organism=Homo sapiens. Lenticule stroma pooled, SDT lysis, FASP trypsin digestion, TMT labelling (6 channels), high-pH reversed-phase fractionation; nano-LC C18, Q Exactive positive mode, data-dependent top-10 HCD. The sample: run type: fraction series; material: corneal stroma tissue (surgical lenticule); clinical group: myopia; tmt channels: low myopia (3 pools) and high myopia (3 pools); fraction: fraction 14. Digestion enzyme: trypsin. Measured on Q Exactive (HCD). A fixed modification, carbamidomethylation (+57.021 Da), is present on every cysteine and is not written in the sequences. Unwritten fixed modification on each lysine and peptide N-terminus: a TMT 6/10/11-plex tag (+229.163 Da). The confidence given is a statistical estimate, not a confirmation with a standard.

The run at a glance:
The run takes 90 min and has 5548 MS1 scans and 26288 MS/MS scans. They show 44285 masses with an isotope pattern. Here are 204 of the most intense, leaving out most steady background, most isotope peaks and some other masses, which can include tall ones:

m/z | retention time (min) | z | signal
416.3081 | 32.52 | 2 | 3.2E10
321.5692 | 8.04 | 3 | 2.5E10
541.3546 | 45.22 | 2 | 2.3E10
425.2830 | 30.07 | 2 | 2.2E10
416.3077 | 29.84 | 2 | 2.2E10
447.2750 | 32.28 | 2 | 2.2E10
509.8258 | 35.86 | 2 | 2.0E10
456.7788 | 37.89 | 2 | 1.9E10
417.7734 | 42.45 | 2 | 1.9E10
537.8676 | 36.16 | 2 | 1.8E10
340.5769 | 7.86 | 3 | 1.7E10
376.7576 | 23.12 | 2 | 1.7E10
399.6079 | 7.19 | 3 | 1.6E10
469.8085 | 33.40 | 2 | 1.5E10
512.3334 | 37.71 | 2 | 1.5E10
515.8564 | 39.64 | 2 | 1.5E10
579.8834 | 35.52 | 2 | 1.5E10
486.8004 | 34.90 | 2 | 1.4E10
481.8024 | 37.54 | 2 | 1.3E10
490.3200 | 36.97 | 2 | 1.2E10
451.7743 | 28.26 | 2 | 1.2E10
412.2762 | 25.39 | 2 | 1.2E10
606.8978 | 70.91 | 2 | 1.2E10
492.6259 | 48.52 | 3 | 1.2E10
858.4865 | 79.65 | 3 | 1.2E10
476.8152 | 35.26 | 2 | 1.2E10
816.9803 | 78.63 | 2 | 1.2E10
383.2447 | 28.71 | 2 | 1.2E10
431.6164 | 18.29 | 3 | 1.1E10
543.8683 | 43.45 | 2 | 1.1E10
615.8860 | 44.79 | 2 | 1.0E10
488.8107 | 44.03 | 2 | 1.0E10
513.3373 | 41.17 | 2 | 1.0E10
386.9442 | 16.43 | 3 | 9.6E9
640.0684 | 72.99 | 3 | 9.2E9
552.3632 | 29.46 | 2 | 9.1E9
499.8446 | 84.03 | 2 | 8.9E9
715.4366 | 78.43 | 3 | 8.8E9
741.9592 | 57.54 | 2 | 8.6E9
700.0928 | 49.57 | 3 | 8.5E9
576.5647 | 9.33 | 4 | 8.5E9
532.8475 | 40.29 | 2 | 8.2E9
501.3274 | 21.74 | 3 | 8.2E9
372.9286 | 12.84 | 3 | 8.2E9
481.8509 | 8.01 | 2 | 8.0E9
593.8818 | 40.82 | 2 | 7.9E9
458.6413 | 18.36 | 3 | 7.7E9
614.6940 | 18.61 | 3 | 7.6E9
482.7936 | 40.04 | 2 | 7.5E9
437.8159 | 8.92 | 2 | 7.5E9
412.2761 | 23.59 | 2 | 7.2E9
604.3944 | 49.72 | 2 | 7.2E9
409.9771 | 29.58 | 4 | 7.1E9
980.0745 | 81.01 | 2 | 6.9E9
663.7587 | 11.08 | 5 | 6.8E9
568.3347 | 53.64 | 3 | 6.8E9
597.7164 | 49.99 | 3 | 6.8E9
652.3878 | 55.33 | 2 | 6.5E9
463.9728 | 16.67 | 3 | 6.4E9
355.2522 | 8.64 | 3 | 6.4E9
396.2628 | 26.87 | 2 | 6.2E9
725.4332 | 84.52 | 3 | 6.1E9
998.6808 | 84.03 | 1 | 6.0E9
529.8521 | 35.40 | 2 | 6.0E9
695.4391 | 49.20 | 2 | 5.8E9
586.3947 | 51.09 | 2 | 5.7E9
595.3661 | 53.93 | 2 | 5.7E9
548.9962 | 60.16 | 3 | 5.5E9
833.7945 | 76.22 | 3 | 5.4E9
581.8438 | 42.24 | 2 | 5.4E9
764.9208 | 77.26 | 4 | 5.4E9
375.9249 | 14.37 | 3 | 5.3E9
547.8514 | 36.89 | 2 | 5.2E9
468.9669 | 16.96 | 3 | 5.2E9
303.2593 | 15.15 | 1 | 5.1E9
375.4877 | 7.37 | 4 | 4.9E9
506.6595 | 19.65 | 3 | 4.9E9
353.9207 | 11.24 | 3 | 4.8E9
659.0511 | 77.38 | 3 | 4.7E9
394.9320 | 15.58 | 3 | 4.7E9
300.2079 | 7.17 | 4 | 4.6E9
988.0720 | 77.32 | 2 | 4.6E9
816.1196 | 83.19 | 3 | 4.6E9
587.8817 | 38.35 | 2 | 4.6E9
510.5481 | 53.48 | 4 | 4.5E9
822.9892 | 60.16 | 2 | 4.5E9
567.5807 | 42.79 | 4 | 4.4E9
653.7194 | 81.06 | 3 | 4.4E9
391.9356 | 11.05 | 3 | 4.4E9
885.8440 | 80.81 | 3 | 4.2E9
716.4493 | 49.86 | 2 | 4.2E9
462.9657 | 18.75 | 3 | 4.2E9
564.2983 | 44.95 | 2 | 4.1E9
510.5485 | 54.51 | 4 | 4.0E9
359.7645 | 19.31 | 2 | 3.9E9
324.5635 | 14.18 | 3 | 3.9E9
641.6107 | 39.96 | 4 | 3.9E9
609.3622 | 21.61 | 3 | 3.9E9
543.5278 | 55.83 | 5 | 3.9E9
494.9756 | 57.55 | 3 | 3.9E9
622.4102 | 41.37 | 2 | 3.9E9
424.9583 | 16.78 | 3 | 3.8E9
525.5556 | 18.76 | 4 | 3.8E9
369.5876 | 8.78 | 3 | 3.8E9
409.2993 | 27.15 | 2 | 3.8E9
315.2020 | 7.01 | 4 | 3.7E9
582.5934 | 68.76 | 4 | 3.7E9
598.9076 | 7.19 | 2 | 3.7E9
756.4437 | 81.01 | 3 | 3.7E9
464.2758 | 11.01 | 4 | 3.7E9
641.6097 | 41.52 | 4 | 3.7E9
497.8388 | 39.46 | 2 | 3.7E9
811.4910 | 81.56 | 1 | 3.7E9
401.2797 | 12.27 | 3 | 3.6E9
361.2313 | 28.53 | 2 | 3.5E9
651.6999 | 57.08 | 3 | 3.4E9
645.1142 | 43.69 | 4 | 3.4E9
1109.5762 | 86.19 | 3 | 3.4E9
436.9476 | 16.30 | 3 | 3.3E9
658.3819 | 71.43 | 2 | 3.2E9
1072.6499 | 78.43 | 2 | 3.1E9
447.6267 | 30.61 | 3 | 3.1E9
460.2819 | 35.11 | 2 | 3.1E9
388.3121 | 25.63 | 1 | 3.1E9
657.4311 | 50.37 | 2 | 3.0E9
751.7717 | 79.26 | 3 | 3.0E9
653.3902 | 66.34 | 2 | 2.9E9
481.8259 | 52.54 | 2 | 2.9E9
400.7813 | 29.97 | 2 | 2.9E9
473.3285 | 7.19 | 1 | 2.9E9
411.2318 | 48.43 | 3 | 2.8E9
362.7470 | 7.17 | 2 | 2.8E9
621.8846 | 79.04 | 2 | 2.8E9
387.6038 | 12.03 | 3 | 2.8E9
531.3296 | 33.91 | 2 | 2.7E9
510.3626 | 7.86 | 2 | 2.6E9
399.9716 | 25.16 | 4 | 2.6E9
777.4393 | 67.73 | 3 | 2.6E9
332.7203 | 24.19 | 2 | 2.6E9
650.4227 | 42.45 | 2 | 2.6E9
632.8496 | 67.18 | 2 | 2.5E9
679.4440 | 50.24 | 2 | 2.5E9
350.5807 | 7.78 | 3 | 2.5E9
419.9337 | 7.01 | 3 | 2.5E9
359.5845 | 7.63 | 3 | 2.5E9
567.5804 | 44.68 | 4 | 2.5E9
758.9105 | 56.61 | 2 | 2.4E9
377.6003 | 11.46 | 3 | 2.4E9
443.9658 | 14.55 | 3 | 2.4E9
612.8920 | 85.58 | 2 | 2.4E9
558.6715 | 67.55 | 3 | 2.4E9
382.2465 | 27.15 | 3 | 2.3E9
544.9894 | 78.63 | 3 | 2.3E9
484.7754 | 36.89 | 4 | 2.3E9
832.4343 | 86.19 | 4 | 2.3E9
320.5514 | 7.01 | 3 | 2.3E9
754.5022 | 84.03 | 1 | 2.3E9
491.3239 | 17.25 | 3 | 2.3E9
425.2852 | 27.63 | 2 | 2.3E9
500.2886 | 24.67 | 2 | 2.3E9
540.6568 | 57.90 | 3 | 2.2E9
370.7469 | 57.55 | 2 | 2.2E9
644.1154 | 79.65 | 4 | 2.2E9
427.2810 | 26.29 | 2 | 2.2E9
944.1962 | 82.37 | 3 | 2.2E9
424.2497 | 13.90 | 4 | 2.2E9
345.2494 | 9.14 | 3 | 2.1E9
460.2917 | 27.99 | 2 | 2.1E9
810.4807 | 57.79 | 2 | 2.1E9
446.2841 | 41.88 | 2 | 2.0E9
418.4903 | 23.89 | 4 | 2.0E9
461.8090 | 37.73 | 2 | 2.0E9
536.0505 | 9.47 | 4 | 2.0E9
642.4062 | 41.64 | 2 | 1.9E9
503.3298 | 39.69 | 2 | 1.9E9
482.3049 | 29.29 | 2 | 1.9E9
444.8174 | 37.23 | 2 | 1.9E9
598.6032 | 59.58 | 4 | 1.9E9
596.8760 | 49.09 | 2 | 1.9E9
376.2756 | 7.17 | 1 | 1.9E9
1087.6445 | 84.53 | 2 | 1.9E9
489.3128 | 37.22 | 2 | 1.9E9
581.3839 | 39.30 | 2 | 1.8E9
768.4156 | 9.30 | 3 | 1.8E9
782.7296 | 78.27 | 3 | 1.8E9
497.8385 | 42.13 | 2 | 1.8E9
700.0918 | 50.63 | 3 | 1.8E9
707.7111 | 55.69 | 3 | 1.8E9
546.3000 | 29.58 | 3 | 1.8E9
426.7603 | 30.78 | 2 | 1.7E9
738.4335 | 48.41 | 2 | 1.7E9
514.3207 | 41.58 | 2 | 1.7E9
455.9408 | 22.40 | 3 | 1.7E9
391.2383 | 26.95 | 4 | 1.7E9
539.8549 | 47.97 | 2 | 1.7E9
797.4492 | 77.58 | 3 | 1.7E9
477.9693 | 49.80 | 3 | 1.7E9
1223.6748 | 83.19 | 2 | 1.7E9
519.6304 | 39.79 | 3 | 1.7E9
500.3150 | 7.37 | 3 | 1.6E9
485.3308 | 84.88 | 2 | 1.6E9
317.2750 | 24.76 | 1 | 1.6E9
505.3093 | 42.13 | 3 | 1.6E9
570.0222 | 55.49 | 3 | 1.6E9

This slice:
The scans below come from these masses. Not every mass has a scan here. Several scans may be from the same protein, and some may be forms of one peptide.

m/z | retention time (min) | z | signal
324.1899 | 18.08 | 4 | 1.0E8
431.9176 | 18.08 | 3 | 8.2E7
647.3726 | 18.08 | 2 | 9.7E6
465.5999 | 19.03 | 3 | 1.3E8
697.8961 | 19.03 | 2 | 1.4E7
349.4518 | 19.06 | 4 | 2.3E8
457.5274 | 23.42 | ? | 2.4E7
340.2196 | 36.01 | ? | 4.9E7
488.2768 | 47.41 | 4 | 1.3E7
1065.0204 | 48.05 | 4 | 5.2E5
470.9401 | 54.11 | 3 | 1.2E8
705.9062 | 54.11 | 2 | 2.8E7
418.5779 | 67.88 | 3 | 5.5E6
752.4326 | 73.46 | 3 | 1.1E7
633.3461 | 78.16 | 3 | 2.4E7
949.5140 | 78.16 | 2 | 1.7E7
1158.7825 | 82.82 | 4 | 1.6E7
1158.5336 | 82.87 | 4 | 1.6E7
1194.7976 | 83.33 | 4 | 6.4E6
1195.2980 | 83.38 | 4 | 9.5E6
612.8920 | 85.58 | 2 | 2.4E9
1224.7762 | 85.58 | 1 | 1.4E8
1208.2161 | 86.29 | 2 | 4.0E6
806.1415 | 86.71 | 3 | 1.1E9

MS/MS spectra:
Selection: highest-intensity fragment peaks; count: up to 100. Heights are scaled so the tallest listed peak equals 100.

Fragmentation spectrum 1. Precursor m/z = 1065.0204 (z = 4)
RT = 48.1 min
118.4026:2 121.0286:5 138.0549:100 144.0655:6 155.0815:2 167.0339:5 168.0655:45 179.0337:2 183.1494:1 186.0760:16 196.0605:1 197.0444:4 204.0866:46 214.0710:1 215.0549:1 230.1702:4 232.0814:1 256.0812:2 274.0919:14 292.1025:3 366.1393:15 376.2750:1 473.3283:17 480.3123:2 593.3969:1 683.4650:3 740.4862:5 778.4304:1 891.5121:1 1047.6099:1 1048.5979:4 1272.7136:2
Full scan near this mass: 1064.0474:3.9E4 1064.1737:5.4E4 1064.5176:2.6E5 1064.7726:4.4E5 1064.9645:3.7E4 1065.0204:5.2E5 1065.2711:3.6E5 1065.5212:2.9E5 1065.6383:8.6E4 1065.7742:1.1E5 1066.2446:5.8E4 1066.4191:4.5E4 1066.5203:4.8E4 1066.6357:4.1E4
Best hit: no peptide assigned

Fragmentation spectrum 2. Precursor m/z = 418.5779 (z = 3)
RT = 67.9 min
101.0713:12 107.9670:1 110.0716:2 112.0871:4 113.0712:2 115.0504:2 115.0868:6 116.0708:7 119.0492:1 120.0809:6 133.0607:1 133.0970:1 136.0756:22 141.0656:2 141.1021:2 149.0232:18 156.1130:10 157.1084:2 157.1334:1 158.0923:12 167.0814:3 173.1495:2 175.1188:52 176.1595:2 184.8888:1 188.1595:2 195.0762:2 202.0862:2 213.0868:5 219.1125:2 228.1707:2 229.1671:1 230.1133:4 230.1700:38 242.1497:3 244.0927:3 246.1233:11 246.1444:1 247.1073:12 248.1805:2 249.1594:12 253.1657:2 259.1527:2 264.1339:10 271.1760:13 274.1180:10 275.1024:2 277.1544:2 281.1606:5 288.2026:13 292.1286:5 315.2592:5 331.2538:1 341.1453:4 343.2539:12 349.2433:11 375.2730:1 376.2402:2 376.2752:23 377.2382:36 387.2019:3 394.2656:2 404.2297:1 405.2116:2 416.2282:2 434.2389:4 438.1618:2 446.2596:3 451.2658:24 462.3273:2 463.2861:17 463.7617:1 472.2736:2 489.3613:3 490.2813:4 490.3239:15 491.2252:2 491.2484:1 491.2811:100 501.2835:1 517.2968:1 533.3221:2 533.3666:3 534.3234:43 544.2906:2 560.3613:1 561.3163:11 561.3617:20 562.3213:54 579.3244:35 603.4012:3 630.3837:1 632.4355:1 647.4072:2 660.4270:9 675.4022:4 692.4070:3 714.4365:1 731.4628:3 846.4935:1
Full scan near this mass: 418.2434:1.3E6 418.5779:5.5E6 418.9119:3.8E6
Best hit: FNALQYLR
How sure: 0.99
Other contenders: none found
Peaks accounted for: 101.0713 -> imm. Q, 112.0871 -> imm. R-NH3, 120.0809 -> imm. F, 136.0756 -> imm. Y, 157.1084 -> y1-H2O, 158.0923 -> y1-NH3, 175.1188 -> y1, 230.1700 -> cleaved tag, 242.1497 -> int LQ, 249.1594 -> int YL-CO, 264.1339 -> int QY-CO, 271.1760 -> y2-NH3, 277.1544 -> int YL, 288.2026 -> y2, 292.1286 -> int QY, 349.2433 -> a1, 377.2382 -> b1, 405.2116 -> int LQY, 434.2389 -> y3-NH3, 451.2658 -> y3, 463.2861 -> a2, 491.2811 -> b2, 534.3234 -> a3, 561.3163 -> y4-H2O, 562.3213 -> b3, 579.3244 -> y4, 647.4072 -> a4, 675.4022 -> b4, 692.4070 -> y5

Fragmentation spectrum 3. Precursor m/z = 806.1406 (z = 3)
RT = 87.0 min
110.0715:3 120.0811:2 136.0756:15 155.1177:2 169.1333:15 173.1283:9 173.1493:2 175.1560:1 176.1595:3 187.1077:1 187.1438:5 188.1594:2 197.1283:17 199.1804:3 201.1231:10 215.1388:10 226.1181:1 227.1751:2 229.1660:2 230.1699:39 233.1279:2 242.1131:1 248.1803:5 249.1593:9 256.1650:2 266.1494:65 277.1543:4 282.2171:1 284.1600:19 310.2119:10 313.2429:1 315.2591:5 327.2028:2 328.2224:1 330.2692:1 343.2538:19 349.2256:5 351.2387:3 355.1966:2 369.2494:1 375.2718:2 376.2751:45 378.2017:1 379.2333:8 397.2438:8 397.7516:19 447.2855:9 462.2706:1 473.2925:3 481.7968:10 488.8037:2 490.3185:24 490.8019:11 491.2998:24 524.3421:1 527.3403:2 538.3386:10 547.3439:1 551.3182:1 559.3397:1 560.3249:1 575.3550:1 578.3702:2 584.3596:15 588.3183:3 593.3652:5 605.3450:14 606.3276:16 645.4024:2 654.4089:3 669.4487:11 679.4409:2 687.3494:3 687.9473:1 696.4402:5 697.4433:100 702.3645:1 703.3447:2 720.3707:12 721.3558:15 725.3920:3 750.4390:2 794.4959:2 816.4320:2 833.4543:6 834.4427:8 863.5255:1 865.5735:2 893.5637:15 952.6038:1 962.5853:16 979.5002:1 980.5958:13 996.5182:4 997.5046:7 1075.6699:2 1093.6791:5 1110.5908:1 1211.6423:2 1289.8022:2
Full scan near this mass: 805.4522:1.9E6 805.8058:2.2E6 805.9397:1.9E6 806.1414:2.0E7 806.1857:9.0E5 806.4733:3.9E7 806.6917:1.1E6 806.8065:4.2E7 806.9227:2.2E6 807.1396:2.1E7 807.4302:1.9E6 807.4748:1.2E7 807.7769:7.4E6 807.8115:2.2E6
Best hit: LPSGLPVSLLTLYLDNN(deam)K
How sure: 0.60
Other contenders: LPSGLPVSLLTLYLDN(deam)NK 0.35
Peaks accounted for, taking the likeliest candidate: 136.0756 -> imm. Y, 169.1333 -> int PV-CO, 173.1283 -> int SL-CO, 187.1077 -> int VS, 187.1438 -> int LT-CO, 197.1283 -> int PV, 199.1804 -> int LL-CO, 201.1231 -> int SL, 215.1388 -> int LT, 227.1751 -> int LL, 230.1699 -> cleaved tag, 242.1131 -> int PSG, 249.1593 -> int LY-CO, 266.1494 -> int PVS-H2O, 277.1543 -> int LY, 284.1600 -> int PVS, 310.2119 -> int LPV, 315.2591 -> a1, 328.2224 -> int LLT, 343.2538 -> b1, 355.1966 -> int PSGL, 376.2751 -> y1, 378.2017 -> int TLY, 397.2438 -> int LPVS, 473.2925 -> y2-H2O, 491.2998 -> y2, 527.3403 -> b3, 551.3182 -> int PSGLPV, 584.3596 -> b4, 588.3183 -> y3-NH3, 605.3450 -> y3, 669.4487 -> a5, 697.4433 -> b5, 702.3645 -> y4-H2O, 703.3447 -> y4-NH3, 720.3707 -> y4, 794.4959 -> b6, 816.4320 -> y5-NH3, 833.4543 -> y5, 865.5735 -> a7, 893.5637 -> b7, 952.6038 -> a8, 962.5853 -> b8-H2O, 979.5002 -> y6-NH3, 980.5958 -> b8, 996.5182 -> y6, 1075.6699 -> b9-H2O, 1093.6791 -> b9, 1289.8022 -> b11-H2O

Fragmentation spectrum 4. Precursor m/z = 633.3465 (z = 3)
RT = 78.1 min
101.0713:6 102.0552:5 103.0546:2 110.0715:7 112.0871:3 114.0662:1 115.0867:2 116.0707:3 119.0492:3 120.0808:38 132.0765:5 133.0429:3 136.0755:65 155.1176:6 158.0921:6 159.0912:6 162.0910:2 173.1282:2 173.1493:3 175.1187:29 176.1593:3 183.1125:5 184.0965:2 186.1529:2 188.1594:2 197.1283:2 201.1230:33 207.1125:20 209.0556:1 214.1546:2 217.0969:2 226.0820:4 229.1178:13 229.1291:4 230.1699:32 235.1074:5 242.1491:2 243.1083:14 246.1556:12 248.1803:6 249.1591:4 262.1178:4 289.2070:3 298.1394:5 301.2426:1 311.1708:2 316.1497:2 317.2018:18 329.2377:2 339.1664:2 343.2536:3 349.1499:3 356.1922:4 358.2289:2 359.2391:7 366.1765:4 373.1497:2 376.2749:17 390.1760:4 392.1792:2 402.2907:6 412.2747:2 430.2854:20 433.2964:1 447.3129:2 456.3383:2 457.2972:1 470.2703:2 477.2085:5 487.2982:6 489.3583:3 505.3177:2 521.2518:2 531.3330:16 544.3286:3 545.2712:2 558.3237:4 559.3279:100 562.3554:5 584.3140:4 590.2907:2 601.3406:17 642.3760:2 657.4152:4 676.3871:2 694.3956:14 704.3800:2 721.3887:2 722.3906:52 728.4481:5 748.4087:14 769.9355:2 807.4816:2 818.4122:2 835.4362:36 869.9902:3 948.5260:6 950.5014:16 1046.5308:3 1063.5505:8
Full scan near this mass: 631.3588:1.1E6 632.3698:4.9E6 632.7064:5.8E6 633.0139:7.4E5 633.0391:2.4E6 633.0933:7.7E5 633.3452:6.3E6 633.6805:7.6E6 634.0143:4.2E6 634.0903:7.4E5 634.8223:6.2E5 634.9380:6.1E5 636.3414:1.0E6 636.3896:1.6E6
Best hit: SLEYLDLSFNQIAR
How sure: 0.99
Other contenders: none found
Peaks accounted for: 101.0713 -> imm. Q, 102.0552 -> imm. E, 112.0871 -> imm. R-NH3, 120.0808 -> imm. F, 136.0755 -> imm. Y, 158.0921 -> y1-NH3, 173.1282 -> int LS-CO, 175.1187 -> y1, 183.1125 -> int LS-H2O, 201.1230 -> int LS, 207.1125 -> int SF-CO, 214.1546 -> int QI-CO, 217.0969 -> int SF-H2O, 229.1178 -> int LD, 229.1291 -> y2-NH3, 230.1699 -> cleaved tag, 235.1074 -> int SF, 242.1491 -> int QI, 243.1083 -> int NQ, 246.1556 -> y2, 262.1178 -> int FN, 289.2070 -> a1, 298.1394 -> int DLS-H2O, 316.1497 -> int DLS, 317.2018 -> b1, 349.1499 -> int SFN, 356.1922 -> int NQI, 359.2391 -> y3, 390.1760 -> int FNQ, 392.1792 -> int YLD, 402.2907 -> a2, 412.2747 -> b2-H2O, 430.2854 -> b2, 470.2703 -> y4-NH3, 477.2085 -> int SFNQ, 487.2982 -> y4, 531.3330 -> a3, 559.3279 -> b3, 584.3140 -> y5-NH3, 601.3406 -> y5, 694.3956 -> a4, 704.3800 -> b4-H2O, 722.3906 -> b4, 748.4087 -> y6, 818.4122 -> y7-NH3, 835.4362 -> y7, 948.5260 -> y8, 950.5014 -> b6, 1046.5308 -> y9-NH3, 1063.5505 -> y9

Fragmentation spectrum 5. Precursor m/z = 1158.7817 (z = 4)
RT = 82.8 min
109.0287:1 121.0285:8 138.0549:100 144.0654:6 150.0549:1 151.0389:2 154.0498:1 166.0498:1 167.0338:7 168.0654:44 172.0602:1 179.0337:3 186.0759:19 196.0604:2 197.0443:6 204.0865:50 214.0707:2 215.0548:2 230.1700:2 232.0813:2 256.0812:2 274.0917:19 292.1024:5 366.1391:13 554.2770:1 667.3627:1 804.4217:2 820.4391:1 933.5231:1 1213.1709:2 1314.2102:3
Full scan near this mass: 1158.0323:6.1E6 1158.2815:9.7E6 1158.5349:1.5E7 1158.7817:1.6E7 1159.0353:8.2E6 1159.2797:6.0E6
Best hit: no reliable match

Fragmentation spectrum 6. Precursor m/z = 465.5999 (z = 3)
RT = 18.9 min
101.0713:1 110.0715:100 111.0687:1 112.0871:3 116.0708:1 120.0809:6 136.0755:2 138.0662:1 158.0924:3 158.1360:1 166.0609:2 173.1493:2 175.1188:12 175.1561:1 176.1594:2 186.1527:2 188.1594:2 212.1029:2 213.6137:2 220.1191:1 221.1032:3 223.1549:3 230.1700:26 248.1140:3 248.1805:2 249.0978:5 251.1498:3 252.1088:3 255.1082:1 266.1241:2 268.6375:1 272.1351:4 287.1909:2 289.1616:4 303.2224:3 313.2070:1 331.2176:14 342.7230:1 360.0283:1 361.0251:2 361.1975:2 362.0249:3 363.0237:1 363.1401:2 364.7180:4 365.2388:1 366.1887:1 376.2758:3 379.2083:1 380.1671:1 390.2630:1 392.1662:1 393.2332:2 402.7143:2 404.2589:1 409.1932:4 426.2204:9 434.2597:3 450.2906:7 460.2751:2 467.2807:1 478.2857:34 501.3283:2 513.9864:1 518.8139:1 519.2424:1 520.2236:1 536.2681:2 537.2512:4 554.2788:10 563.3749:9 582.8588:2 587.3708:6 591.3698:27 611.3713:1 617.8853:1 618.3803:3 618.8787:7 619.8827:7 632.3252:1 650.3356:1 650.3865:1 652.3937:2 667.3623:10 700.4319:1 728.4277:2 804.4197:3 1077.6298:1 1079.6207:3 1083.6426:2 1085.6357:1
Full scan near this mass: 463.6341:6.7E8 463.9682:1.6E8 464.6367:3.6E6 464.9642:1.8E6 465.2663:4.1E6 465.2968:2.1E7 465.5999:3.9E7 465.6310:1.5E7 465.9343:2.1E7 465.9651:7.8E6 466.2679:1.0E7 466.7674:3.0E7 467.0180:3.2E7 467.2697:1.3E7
Best hit: TFIHLQHNR
How sure: 0.99
Other contenders: none found
Peaks accounted for: 101.0713 -> imm. Q, 110.0715 -> imm. H, 112.0871 -> imm. R-NH3, 120.0809 -> imm. F, 158.0924 -> y1-NH3, 175.1188 -> y1, 213.6137 -> y3++, 223.1549 -> int IH-CO, 230.1700 -> cleaved tag, 251.1498 -> int IH, 252.1088 -> int HN, 266.1241 -> int QH, 272.1351 -> y2-NH3, 289.1616 -> y2, 303.2224 -> a1, 331.2176 -> b1, 364.7180 -> b4++, 379.2083 -> int HLQ, 380.1671 -> int QHN, 402.7143 -> y6++, 409.1932 -> y3-NH3, 426.2204 -> y3, 450.2906 -> a2, 460.2751 -> b2-H2O, 478.2857 -> b2, 536.2681 -> y4-H2O, 537.2512 -> y4-NH3, 554.2788 -> y4, 563.3749 -> a3, 591.3698 -> b3, 650.3356 -> y5-NH3, 667.3623 -> y5, 700.4319 -> a4, 728.4277 -> b4, 804.4197 -> y6

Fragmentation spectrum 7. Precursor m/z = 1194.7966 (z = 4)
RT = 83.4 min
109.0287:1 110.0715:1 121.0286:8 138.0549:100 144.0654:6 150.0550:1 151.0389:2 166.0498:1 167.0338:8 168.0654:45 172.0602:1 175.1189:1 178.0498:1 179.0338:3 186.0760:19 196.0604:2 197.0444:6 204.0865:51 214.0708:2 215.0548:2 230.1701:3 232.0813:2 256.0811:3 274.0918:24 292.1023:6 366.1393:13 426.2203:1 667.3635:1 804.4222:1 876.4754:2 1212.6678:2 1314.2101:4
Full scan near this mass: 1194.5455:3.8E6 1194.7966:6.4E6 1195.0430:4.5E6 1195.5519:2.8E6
Best hit: LGSFEGLVNLTFIHLQHNR plus an N-glycan near 2352 Da; its composition is open
How sure: 0.90
Other contenders: none found
Peaks accounted for: 110.0715 -> imm. H, 138.0549 -> oxonium HexNAc fragment, 144.0654 -> oxonium HexNAc fragment, 168.0654 -> oxonium HexNAc-2H2O, 175.1189 -> y1, 186.0760 -> oxonium HexNAc-H2O, 204.0865 -> oxonium HexNAc, 230.1701 -> cleaved tag, 274.0918 -> oxonium NeuAc-H2O, 292.1023 -> oxonium NeuAc, 366.1393 -> oxonium HexHexNAc, 426.2203 -> y3, 667.3635 -> y5, 804.4222 -> y6, 876.4754 -> Y1+++, 1212.6678 -> Y0++, 1314.2101 -> Y1++

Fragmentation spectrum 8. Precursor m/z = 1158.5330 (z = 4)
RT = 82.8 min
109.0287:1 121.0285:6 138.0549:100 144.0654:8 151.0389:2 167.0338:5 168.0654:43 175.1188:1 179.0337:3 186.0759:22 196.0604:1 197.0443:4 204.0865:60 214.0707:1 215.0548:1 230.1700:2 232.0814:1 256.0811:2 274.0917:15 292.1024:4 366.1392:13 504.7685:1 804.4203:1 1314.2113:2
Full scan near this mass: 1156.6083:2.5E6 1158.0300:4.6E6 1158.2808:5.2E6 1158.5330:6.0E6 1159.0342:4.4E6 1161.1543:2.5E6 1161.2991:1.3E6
Best hit: no confident match

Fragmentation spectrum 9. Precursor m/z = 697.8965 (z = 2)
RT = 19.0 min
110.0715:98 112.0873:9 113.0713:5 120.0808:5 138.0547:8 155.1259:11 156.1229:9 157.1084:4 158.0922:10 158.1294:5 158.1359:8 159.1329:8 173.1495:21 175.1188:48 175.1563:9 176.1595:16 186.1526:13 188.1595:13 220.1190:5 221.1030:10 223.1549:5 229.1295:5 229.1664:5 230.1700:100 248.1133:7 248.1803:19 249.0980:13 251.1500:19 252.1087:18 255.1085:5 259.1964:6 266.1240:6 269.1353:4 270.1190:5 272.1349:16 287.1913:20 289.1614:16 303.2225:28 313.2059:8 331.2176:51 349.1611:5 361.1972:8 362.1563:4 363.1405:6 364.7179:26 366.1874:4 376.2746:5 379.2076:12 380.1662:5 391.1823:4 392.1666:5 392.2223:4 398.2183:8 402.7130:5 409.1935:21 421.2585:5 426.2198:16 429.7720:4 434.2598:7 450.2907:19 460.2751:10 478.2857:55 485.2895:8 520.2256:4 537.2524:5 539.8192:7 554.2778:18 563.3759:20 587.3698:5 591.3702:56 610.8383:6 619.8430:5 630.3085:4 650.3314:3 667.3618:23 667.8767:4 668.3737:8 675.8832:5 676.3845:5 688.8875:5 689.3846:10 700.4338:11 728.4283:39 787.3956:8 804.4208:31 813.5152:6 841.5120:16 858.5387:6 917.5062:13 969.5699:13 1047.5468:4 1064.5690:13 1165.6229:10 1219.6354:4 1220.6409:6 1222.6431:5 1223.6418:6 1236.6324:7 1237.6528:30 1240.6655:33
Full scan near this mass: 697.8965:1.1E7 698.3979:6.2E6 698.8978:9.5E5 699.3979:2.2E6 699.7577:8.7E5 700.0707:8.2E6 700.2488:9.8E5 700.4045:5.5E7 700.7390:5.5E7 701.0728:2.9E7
Same neutral mass as scan 6, in a different charge state and at about the same time. The peaks in common include that scan's b4++, y1, y2, y3, y4, y5, y6 and y6++.
Best hit: TFIHLQHNR
How sure: 0.99
Other contenders: none found
Peaks accounted for: 110.0715 -> imm. H, 112.0873 -> imm. R-NH3, 120.0808 -> imm. F, 157.1084 -> y1-H2O, 158.0922 -> y1-NH3, 175.1188 -> y1, 223.1549 -> int IH-CO, 230.1700 -> cleaved tag, 251.1500 -> int IH, 252.1087 -> int HN, 266.1240 -> int QH, 272.1349 -> y2-NH3, 289.1614 -> y2, 303.2225 -> a1, 331.2176 -> b1, 364.7179 -> b4++, 379.2076 -> int HLQ, 380.1662 -> int QHN, 398.2183 -> int FIH, 402.7130 -> y6++, 409.1935 -> y3-NH3, 421.2585 -> b5++, 426.2198 -> y3, 450.2907 -> a2, 460.2751 -> b2-H2O, 478.2857 -> b2, 485.2895 -> b6++, 537.2524 -> y4-NH3, 554.2778 -> y4, 563.3759 -> a3, 591.3702 -> b3, 610.8383 -> b8++, 650.3314 -> y5-NH3, 667.3618 -> y5, 688.8875 -> parent-H2O++, 689.3846 -> parent-NH3++, 700.4338 -> a4, 728.4283 -> b4, 787.3956 -> y6-NH3, 804.4208 -> y6, 813.5152 -> a5, 841.5120 -> b5, 917.5062 -> y7, 969.5699 -> b6, 1047.5468 -> y8-NH3, 1064.5690 -> y8

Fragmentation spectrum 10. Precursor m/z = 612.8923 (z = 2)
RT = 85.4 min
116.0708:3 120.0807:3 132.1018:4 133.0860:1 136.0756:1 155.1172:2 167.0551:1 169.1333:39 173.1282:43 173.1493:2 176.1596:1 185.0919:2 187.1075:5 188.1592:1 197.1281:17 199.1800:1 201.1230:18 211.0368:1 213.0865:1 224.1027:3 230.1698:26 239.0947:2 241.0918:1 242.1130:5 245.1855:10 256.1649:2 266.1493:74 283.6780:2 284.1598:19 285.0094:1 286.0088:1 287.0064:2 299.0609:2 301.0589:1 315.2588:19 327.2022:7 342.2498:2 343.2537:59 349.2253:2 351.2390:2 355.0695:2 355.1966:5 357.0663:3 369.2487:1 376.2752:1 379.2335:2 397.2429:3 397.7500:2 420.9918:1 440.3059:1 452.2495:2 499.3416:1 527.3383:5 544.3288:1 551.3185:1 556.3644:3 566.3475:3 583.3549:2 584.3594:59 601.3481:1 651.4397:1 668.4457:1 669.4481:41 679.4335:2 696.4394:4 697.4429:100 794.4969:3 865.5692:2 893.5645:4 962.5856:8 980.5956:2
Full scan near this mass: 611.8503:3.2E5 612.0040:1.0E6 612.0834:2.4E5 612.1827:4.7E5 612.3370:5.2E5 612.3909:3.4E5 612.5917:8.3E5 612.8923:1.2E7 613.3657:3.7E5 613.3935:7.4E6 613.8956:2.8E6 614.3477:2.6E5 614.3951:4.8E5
Best hit: LPSGLPVSLL
How sure: 0.99
Other contenders: none found
Peaks accounted for: 132.1018 -> y1, 169.1333 -> int PV-CO, 173.1282 -> int SL-CO, 185.0919 -> int PS, 187.1075 -> int VS, 197.1281 -> int PV, 201.1230 -> int SL, 224.1027 -> int PSG-H2O, 230.1698 -> cleaved tag, 242.1130 -> int PSG, 245.1855 -> y2, 266.1493 -> int PVS-H2O, 284.1598 -> int PVS, 315.2588 -> a1, 343.2537 -> b1, 355.1966 -> int PSGL, 397.2429 -> int LPVS, 440.3059 -> b2, 452.2495 -> int PSGLP, 499.3416 -> a3, 527.3383 -> b3, 551.3185 -> int PSGLPV, 556.3644 -> a4, 566.3475 -> b4-H2O, 584.3594 -> b4, 669.4481 -> a5, 679.4335 -> b5-H2O, 697.4429 -> b5, 794.4969 -> b6, 865.5692 -> a7, 893.5645 -> b7, 962.5856 -> b8-H2O, 980.5956 -> b8

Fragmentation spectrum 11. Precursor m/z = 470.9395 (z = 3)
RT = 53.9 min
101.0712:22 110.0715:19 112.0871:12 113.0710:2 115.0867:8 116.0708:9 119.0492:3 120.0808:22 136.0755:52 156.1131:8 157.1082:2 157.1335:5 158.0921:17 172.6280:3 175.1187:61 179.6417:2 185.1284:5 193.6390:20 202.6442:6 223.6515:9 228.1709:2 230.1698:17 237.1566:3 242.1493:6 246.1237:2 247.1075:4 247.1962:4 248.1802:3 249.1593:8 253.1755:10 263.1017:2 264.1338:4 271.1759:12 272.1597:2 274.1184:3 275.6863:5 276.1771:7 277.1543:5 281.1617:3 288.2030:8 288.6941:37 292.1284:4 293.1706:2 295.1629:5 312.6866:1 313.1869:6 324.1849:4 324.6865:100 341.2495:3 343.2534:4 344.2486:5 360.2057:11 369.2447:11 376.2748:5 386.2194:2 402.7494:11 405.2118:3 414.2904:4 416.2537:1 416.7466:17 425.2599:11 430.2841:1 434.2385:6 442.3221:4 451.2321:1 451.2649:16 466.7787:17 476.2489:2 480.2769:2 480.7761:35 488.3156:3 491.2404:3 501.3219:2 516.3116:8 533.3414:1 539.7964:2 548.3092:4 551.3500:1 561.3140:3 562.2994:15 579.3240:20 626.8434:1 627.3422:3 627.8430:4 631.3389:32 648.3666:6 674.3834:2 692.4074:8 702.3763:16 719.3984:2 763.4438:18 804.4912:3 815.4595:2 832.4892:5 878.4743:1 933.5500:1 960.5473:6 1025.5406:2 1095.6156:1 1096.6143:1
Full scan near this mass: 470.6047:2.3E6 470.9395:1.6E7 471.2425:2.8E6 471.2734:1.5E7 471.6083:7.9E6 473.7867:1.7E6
Compared with scan 2, this peptide measures about 157.08 Da heavier. The peaks in common include that scan's y1, y2, y3, y4 and y5. Moved by the same mass: scan 2's b2 to 648.3666 (b3 here), b3 to 719.3984 (b4 here), b4 to 832.4892 (b5 here).
Best hit: RFN(deam)ALQYLR
How sure: 0.99
Other contenders: none found
Peaks accounted for: 101.0712 -> imm. Q, 112.0871 -> imm. R-NH3, 120.0808 -> imm. F, 136.0755 -> imm. Y, 157.1082 -> y1-H2O, 157.1335 -> int AL-CO, 158.0921 -> y1-NH3, 175.1187 -> y1, 185.1284 -> int AL, 193.6390 -> b1++, 230.1698 -> cleaved tag, 242.1493 -> int LQ, 249.1593 -> int YL-CO, 263.1017 -> int FN(deam), 264.1338 -> int QY-CO, 271.1759 -> y2-NH3, 277.1543 -> int YL, 288.2030 -> y2, 292.1284 -> int QY, 313.1869 -> int ALQ, 324.6865 -> b3++, 360.2057 -> b4++, 405.2118 -> int LQY, 416.7466 -> b5++, 434.2385 -> y3-NH3, 451.2649 -> y3, 476.2489 -> int ALQY, 480.7761 -> b6++, 516.3116 -> b2-NH3, 533.3414 -> b2, 561.3140 -> y4-H2O, 579.3240 -> y4, 631.3389 -> b3-NH3, 648.3666 -> b3, 692.4074 -> y5, 702.3763 -> b4-NH3, 719.3984 -> b4, 763.4438 -> y6, 804.4912 -> a5, 815.4595 -> b5-NH3, 832.4892 -> b5, 878.4743 -> y7, 960.5473 -> b6, 1025.5406 -> y8

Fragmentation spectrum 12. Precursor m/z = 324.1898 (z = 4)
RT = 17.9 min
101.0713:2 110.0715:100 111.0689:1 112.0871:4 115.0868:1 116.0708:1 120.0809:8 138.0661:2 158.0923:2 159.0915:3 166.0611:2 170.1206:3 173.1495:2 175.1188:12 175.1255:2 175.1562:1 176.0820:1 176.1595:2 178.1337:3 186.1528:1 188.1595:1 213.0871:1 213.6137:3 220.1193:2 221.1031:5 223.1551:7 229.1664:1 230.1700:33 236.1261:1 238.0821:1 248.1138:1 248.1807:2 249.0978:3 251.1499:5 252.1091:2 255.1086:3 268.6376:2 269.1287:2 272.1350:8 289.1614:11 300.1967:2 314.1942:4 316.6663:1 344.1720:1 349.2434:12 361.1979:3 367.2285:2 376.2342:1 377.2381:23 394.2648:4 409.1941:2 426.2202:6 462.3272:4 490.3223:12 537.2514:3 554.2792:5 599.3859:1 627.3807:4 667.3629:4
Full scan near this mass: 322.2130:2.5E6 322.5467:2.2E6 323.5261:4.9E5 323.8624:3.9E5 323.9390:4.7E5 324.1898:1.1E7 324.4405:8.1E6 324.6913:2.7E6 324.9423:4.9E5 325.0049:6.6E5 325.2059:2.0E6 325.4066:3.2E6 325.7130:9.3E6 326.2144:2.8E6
Compared with scan 6, the neutral mass is about 101.05 Da lighter. Shared peaks include that scan's y1, y2, y3, y3++, y4 and y5. Shifted by that mass, divided by the ion's charge: scan 6's b2 to 377.2381 (b1 here), b3 to 490.3223 (b2 here), b4 to 627.3807 (b3 here), b4++ to 314.1942 (b3++ here).
Best hit: FIHLQHNR
How sure: 0.99
Other contenders: none found
Peaks accounted for: 101.0713 -> imm. Q, 110.0715 -> imm. H, 112.0871 -> imm. R-NH3, 120.0809 -> imm. F, 158.0923 -> y1-NH3, 175.1188 -> y1, 213.6137 -> y3++, 223.1551 -> int IH-CO, 230.1700 -> cleaved tag, 251.1499 -> int IH, 252.1091 -> int HN, 269.1287 -> y4-NH3++, 272.1350 -> y2-NH3, 289.1614 -> y2, 314.1942 -> b3++, 349.2434 -> a1, 377.2381 -> b1, 409.1941 -> y3-NH3, 426.2202 -> y3, 462.3272 -> a2, 490.3223 -> b2, 537.2514 -> y4-NH3, 554.2792 -> y4, 599.3859 -> a3, 627.3807 -> b3, 667.3629 -> y5

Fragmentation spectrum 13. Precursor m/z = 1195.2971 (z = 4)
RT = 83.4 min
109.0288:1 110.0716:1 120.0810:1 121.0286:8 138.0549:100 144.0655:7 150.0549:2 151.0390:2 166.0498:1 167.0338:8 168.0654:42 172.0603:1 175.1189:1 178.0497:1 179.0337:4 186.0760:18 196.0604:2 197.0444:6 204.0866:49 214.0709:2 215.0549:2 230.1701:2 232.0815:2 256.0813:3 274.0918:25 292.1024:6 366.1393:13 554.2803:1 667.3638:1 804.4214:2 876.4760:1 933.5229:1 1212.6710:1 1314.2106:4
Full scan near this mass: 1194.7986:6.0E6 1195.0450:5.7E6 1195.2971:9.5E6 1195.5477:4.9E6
Best hit: LGSFEGLVNLTFIHLQHNR carrying about 2353 Da of N-glycan of unsettled composition, taking the precursor as the M+1 isotope peak
How sure: 0.90
Other contenders: none found
Peaks accounted for: 110.0716 -> imm. H, 120.0810 -> imm. F, 138.0549 -> oxonium HexNAc fragment, 144.0655 -> oxonium HexNAc fragment, 168.0654 -> oxonium HexNAc-2H2O, 175.1189 -> y1, 186.0760 -> oxonium HexNAc-H2O, 204.0866 -> oxonium HexNAc, 230.1701 -> cleaved tag, 366.1393 -> oxonium HexHexNAc, 554.2803 -> y4, 667.3638 -> y5, 804.4214 -> y6, 876.4760 -> Y1+++, 933.5229 -> b7, 1212.6710 -> Y0++, 1314.2106 -> Y1++

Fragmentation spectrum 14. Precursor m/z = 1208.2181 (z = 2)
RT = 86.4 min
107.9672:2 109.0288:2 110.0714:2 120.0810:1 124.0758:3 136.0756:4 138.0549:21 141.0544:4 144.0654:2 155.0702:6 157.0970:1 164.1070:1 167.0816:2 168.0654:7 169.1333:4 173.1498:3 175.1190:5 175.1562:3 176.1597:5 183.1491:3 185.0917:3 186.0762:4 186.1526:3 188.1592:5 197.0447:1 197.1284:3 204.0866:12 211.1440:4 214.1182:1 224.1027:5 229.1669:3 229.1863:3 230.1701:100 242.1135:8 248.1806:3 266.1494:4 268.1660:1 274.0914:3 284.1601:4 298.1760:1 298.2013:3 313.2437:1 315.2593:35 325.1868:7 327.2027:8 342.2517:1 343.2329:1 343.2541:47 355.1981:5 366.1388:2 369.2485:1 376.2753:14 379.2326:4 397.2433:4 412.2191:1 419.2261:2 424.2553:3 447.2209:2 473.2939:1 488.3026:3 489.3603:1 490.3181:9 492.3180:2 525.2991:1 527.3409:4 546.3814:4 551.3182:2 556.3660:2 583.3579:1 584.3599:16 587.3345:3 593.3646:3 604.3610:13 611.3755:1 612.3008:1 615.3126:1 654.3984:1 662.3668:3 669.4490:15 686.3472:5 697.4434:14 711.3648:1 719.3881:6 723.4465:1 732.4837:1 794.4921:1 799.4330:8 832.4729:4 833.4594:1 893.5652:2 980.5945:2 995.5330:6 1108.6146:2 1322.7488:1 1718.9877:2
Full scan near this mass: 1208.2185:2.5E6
Against scan 10, this peptide measures about 1190.65 Da heavier. Recurring here: scan 10's b1, b3, b4, b5, b6, b7 and b8. Shifted by that mass: scan 10's y1 to 1322.7488 (y9 here).
Best hit: LPSGLPVSLLTLYLDNNK
How sure: 0.99
Other contenders: none found
Peaks accounted for: 136.0756 -> imm. Y, 224.1027 -> int PSG-H2O, 230.1701 -> cleaved tag, 242.1135 -> int PSG, 266.1494 -> int PVS-H2O, 268.1660 -> int GLP, 284.1601 -> int PVS, 315.2593 -> a1, 343.2541 -> b1, 355.1981 -> int PSGL, 376.2753 -> y1, 397.2433 -> int LPVS, 473.2939 -> y2-NH3, 490.3181 -> y2, 527.3409 -> b3, 551.3182 -> int PSGLPV, 556.3660 -> a4, 584.3599 -> b4, 587.3345 -> y3-NH3, 604.3610 -> y3, 611.3755 -> int PVSLLT, 669.4490 -> a5, 697.4434 -> b5, 719.3881 -> y4, 794.4921 -> b6, 832.4729 -> y5, 893.5652 -> b7, 980.5945 -> b8, 995.5330 -> y6, 1108.6146 -> y7, 1322.7488 -> y9, 1718.9877 -> y13

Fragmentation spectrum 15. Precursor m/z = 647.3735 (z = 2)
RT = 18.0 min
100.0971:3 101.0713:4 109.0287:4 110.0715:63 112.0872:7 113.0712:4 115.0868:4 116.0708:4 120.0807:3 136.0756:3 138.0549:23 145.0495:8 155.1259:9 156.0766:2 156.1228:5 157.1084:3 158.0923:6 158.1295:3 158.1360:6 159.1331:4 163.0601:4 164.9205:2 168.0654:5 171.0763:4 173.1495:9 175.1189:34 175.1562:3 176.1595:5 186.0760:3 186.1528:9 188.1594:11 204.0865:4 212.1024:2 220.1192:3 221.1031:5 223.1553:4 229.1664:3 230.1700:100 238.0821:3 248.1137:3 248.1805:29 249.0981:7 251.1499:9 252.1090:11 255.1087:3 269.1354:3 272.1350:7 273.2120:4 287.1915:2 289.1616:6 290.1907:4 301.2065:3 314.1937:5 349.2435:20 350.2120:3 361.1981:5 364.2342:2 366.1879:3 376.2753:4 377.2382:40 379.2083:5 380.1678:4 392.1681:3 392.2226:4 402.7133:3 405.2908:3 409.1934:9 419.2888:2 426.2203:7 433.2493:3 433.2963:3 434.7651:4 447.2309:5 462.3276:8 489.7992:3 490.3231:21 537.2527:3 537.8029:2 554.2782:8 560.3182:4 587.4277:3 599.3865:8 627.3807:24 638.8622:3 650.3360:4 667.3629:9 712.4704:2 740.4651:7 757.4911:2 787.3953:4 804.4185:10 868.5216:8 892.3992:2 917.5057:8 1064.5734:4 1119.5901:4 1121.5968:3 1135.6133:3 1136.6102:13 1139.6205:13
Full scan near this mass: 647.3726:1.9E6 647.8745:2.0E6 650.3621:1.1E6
The same neutral mass as scan 12, at another charge and at about the same time. Shared peaks include scan 12's b1, b2, b3, y1, y2, y3, y4 and y5.
Best hit: FIHLQHNR
How sure: 0.99
Other contenders: none found
Peaks accounted for: 101.0713 -> imm. Q, 110.0715 -> imm. H, 112.0872 -> imm. R-NH3, 120.0807 -> imm. F, 157.1084 -> y1-H2O, 158.0923 -> y1-NH3, 175.1189 -> y1, 223.1553 -> int IH-CO, 230.1700 -> cleaved tag, 251.1499 -> int IH, 252.1090 -> int HN, 272.1350 -> y2-NH3, 289.1616 -> y2, 349.2435 -> a1, 364.2342 -> int IHL, 377.2382 -> b1, 379.2083 -> int HLQ, 380.1678 -> int QHN, 402.7133 -> y6++, 409.1934 -> y3-NH3, 426.2203 -> y3, 434.7651 -> b5++, 462.3276 -> a2, 490.3231 -> b2, 537.2527 -> y4-NH3, 554.2782 -> y4, 560.3182 -> b7++, 599.3865 -> a3, 627.3807 -> b3, 638.8622 -> parent-NH3++, 650.3360 -> y5-NH3, 667.3629 -> y5, 712.4704 -> a4, 740.4651 -> b4, 787.3953 -> y6-NH3, 804.4185 -> y6, 868.5216 -> b5, 917.5057 -> y7

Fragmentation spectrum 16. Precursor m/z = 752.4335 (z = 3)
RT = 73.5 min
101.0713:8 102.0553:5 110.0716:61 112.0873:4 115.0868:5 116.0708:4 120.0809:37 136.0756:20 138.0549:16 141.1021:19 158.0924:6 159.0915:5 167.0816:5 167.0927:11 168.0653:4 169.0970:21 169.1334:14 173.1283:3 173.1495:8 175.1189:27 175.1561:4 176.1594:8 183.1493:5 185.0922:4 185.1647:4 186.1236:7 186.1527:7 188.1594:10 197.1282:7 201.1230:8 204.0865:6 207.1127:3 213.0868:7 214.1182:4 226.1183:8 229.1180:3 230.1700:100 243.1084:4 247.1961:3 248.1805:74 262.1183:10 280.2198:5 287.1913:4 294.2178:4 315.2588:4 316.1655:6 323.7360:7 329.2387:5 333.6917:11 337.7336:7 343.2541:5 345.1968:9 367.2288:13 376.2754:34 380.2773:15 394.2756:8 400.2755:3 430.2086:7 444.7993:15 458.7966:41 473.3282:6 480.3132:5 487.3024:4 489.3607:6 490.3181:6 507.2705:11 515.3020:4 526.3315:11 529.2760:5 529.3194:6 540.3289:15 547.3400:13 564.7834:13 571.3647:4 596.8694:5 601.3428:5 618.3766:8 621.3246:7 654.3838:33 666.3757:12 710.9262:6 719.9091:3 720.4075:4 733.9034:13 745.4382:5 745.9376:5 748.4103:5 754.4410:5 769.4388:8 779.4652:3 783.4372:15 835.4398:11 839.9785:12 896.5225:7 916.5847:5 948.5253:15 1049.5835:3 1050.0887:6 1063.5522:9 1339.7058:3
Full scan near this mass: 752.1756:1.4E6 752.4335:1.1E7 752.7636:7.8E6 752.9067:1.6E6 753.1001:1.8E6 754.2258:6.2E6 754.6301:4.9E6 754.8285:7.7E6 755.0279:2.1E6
Compared with scan 4, this peptide measures about 357.26 Da heavier. Shared peaks include scan 4's y1, y4, y5, y6, y7, y8 and y9. Moved by the same mass: that scan's b3 to 916.5847 (b4 here).
Best hit: KSLEYLDLSFNQIAR
How sure: 0.99
Other contenders: none found
Peaks accounted for: 101.0713 -> imm. Q, 102.0553 -> imm. E, 112.0873 -> imm. R-NH3, 120.0809 -> imm. F, 136.0756 -> imm. Y, 158.0924 -> y1-NH3, 175.1189 -> y1, 230.1700 -> cleaved tag, 294.2178 -> b1++, 337.7336 -> b2++, 394.2756 -> b3++, 458.7966 -> b4++, 487.3024 -> y4, 540.3289 -> b5++, 596.8694 -> b6++, 601.3428 -> y5, 654.3838 -> b7++, 710.9262 -> b8++, 745.4382 -> b9-H2O++, 745.9376 -> b9-H2O++ isotope, 748.4103 -> y6, 754.4410 -> b9++, 835.4398 -> y7, 916.5847 -> b4, 948.5253 -> y8, 1063.5522 -> y9, 1339.7058 -> y11

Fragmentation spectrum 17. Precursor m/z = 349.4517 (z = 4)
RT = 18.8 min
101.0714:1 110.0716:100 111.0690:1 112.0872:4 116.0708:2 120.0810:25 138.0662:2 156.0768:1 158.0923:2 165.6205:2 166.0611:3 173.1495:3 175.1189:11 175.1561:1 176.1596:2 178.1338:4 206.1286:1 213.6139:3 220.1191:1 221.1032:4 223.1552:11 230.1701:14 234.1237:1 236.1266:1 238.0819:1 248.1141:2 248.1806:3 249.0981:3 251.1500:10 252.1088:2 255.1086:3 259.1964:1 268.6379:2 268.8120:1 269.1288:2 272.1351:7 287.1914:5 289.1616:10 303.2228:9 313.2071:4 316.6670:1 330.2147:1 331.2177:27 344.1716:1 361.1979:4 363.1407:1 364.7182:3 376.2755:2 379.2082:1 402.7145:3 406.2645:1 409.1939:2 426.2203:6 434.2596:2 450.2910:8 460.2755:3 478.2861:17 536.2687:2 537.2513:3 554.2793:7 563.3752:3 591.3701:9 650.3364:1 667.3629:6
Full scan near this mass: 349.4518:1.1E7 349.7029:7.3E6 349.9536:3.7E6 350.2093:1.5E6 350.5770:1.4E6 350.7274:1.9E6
The same neutral mass as scan 6, at another charge and at about the same time. The peaks in common include scan 6's b4++, y1, y2, y3, y3++, y4, y5 and y6++.
Best hit: TFIHLQHNR
How sure: 0.99
Other contenders: none found
Peaks accounted for: 101.0714 -> imm. Q, 110.0716 -> imm. H, 112.0872 -> imm. R-NH3, 120.0810 -> imm. F, 158.0923 -> y1-NH3, 175.1189 -> y1, 213.6139 -> y3++, 223.1552 -> int IH-CO, 230.1701 -> cleaved tag, 251.1500 -> int IH, 252.1088 -> int HN, 268.8120 -> y6+++, 269.1288 -> y4-NH3++, 272.1351 -> y2-NH3, 289.1616 -> y2, 303.2228 -> a1, 331.2177 -> b1, 364.7182 -> b4++, 379.2082 -> int HLQ, 402.7145 -> y6++, 409.1939 -> y3-NH3, 426.2203 -> y3, 450.2910 -> a2, 460.2755 -> b2-H2O, 478.2861 -> b2, 536.2687 -> y4-H2O, 537.2513 -> y4-NH3, 554.2793 -> y4, 563.3752 -> a3, 591.3701 -> b3, 650.3364 -> y5-NH3, 667.3629 -> y5

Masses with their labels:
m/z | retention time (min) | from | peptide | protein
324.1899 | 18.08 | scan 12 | FIHLQHNR | LUM
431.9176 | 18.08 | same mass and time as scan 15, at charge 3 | FIHLQHNR | LUM
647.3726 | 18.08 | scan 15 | FIHLQHNR | LUM
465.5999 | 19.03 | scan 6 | TFIHLQHNR | LUM
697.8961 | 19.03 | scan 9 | TFIHLQHNR | LUM
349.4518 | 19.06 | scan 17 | TFIHLQHNR | LUM
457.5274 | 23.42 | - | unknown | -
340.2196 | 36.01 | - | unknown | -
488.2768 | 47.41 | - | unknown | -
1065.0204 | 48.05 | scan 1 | unknown | -
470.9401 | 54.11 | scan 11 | RFN(deam)ALQYLR | LUM
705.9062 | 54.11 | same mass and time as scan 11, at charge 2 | RFN(deam)ALQYLR | LUM
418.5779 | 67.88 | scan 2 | FNALQYLR | LUM
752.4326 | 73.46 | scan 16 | KSLEYLDLSFNQIAR | LUM
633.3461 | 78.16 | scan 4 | SLEYLDLSFNQIAR | LUM
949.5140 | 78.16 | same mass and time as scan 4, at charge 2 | SLEYLDLSFNQIAR | LUM
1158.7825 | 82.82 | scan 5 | unknown | -
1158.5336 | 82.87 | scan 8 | unknown | -
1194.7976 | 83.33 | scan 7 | LGSFEGLVNLTFIHLQHNR plus an N-glycan near 2352 Da; its composition is open | LUM
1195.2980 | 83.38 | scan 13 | LGSFEGLVNLTFIHLQHNR, glycosylated (about 2353 Da of glycan, composition uncertain), taking the precursor as the M+1 isotope peak | LUM
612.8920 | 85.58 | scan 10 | LPSGLPVSLL | LUM
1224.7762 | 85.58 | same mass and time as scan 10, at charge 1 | LPSGLPVSLL | LUM
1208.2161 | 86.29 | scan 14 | LPSGLPVSLLTLYLDNNK | LUM
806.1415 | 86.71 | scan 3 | LPSGLPVSLLTLYLDNN(deam)K (site uncertain) | LUM

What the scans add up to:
- Scans 2, 3, 4, 6, 7, 9, 10, 11, 12, 13, 14, 15, 16 and 17: 9 peptides of Lumican (LUM, P51884). These scans cover residues 152-170, 184-216 and 227-235 of its 338 residues.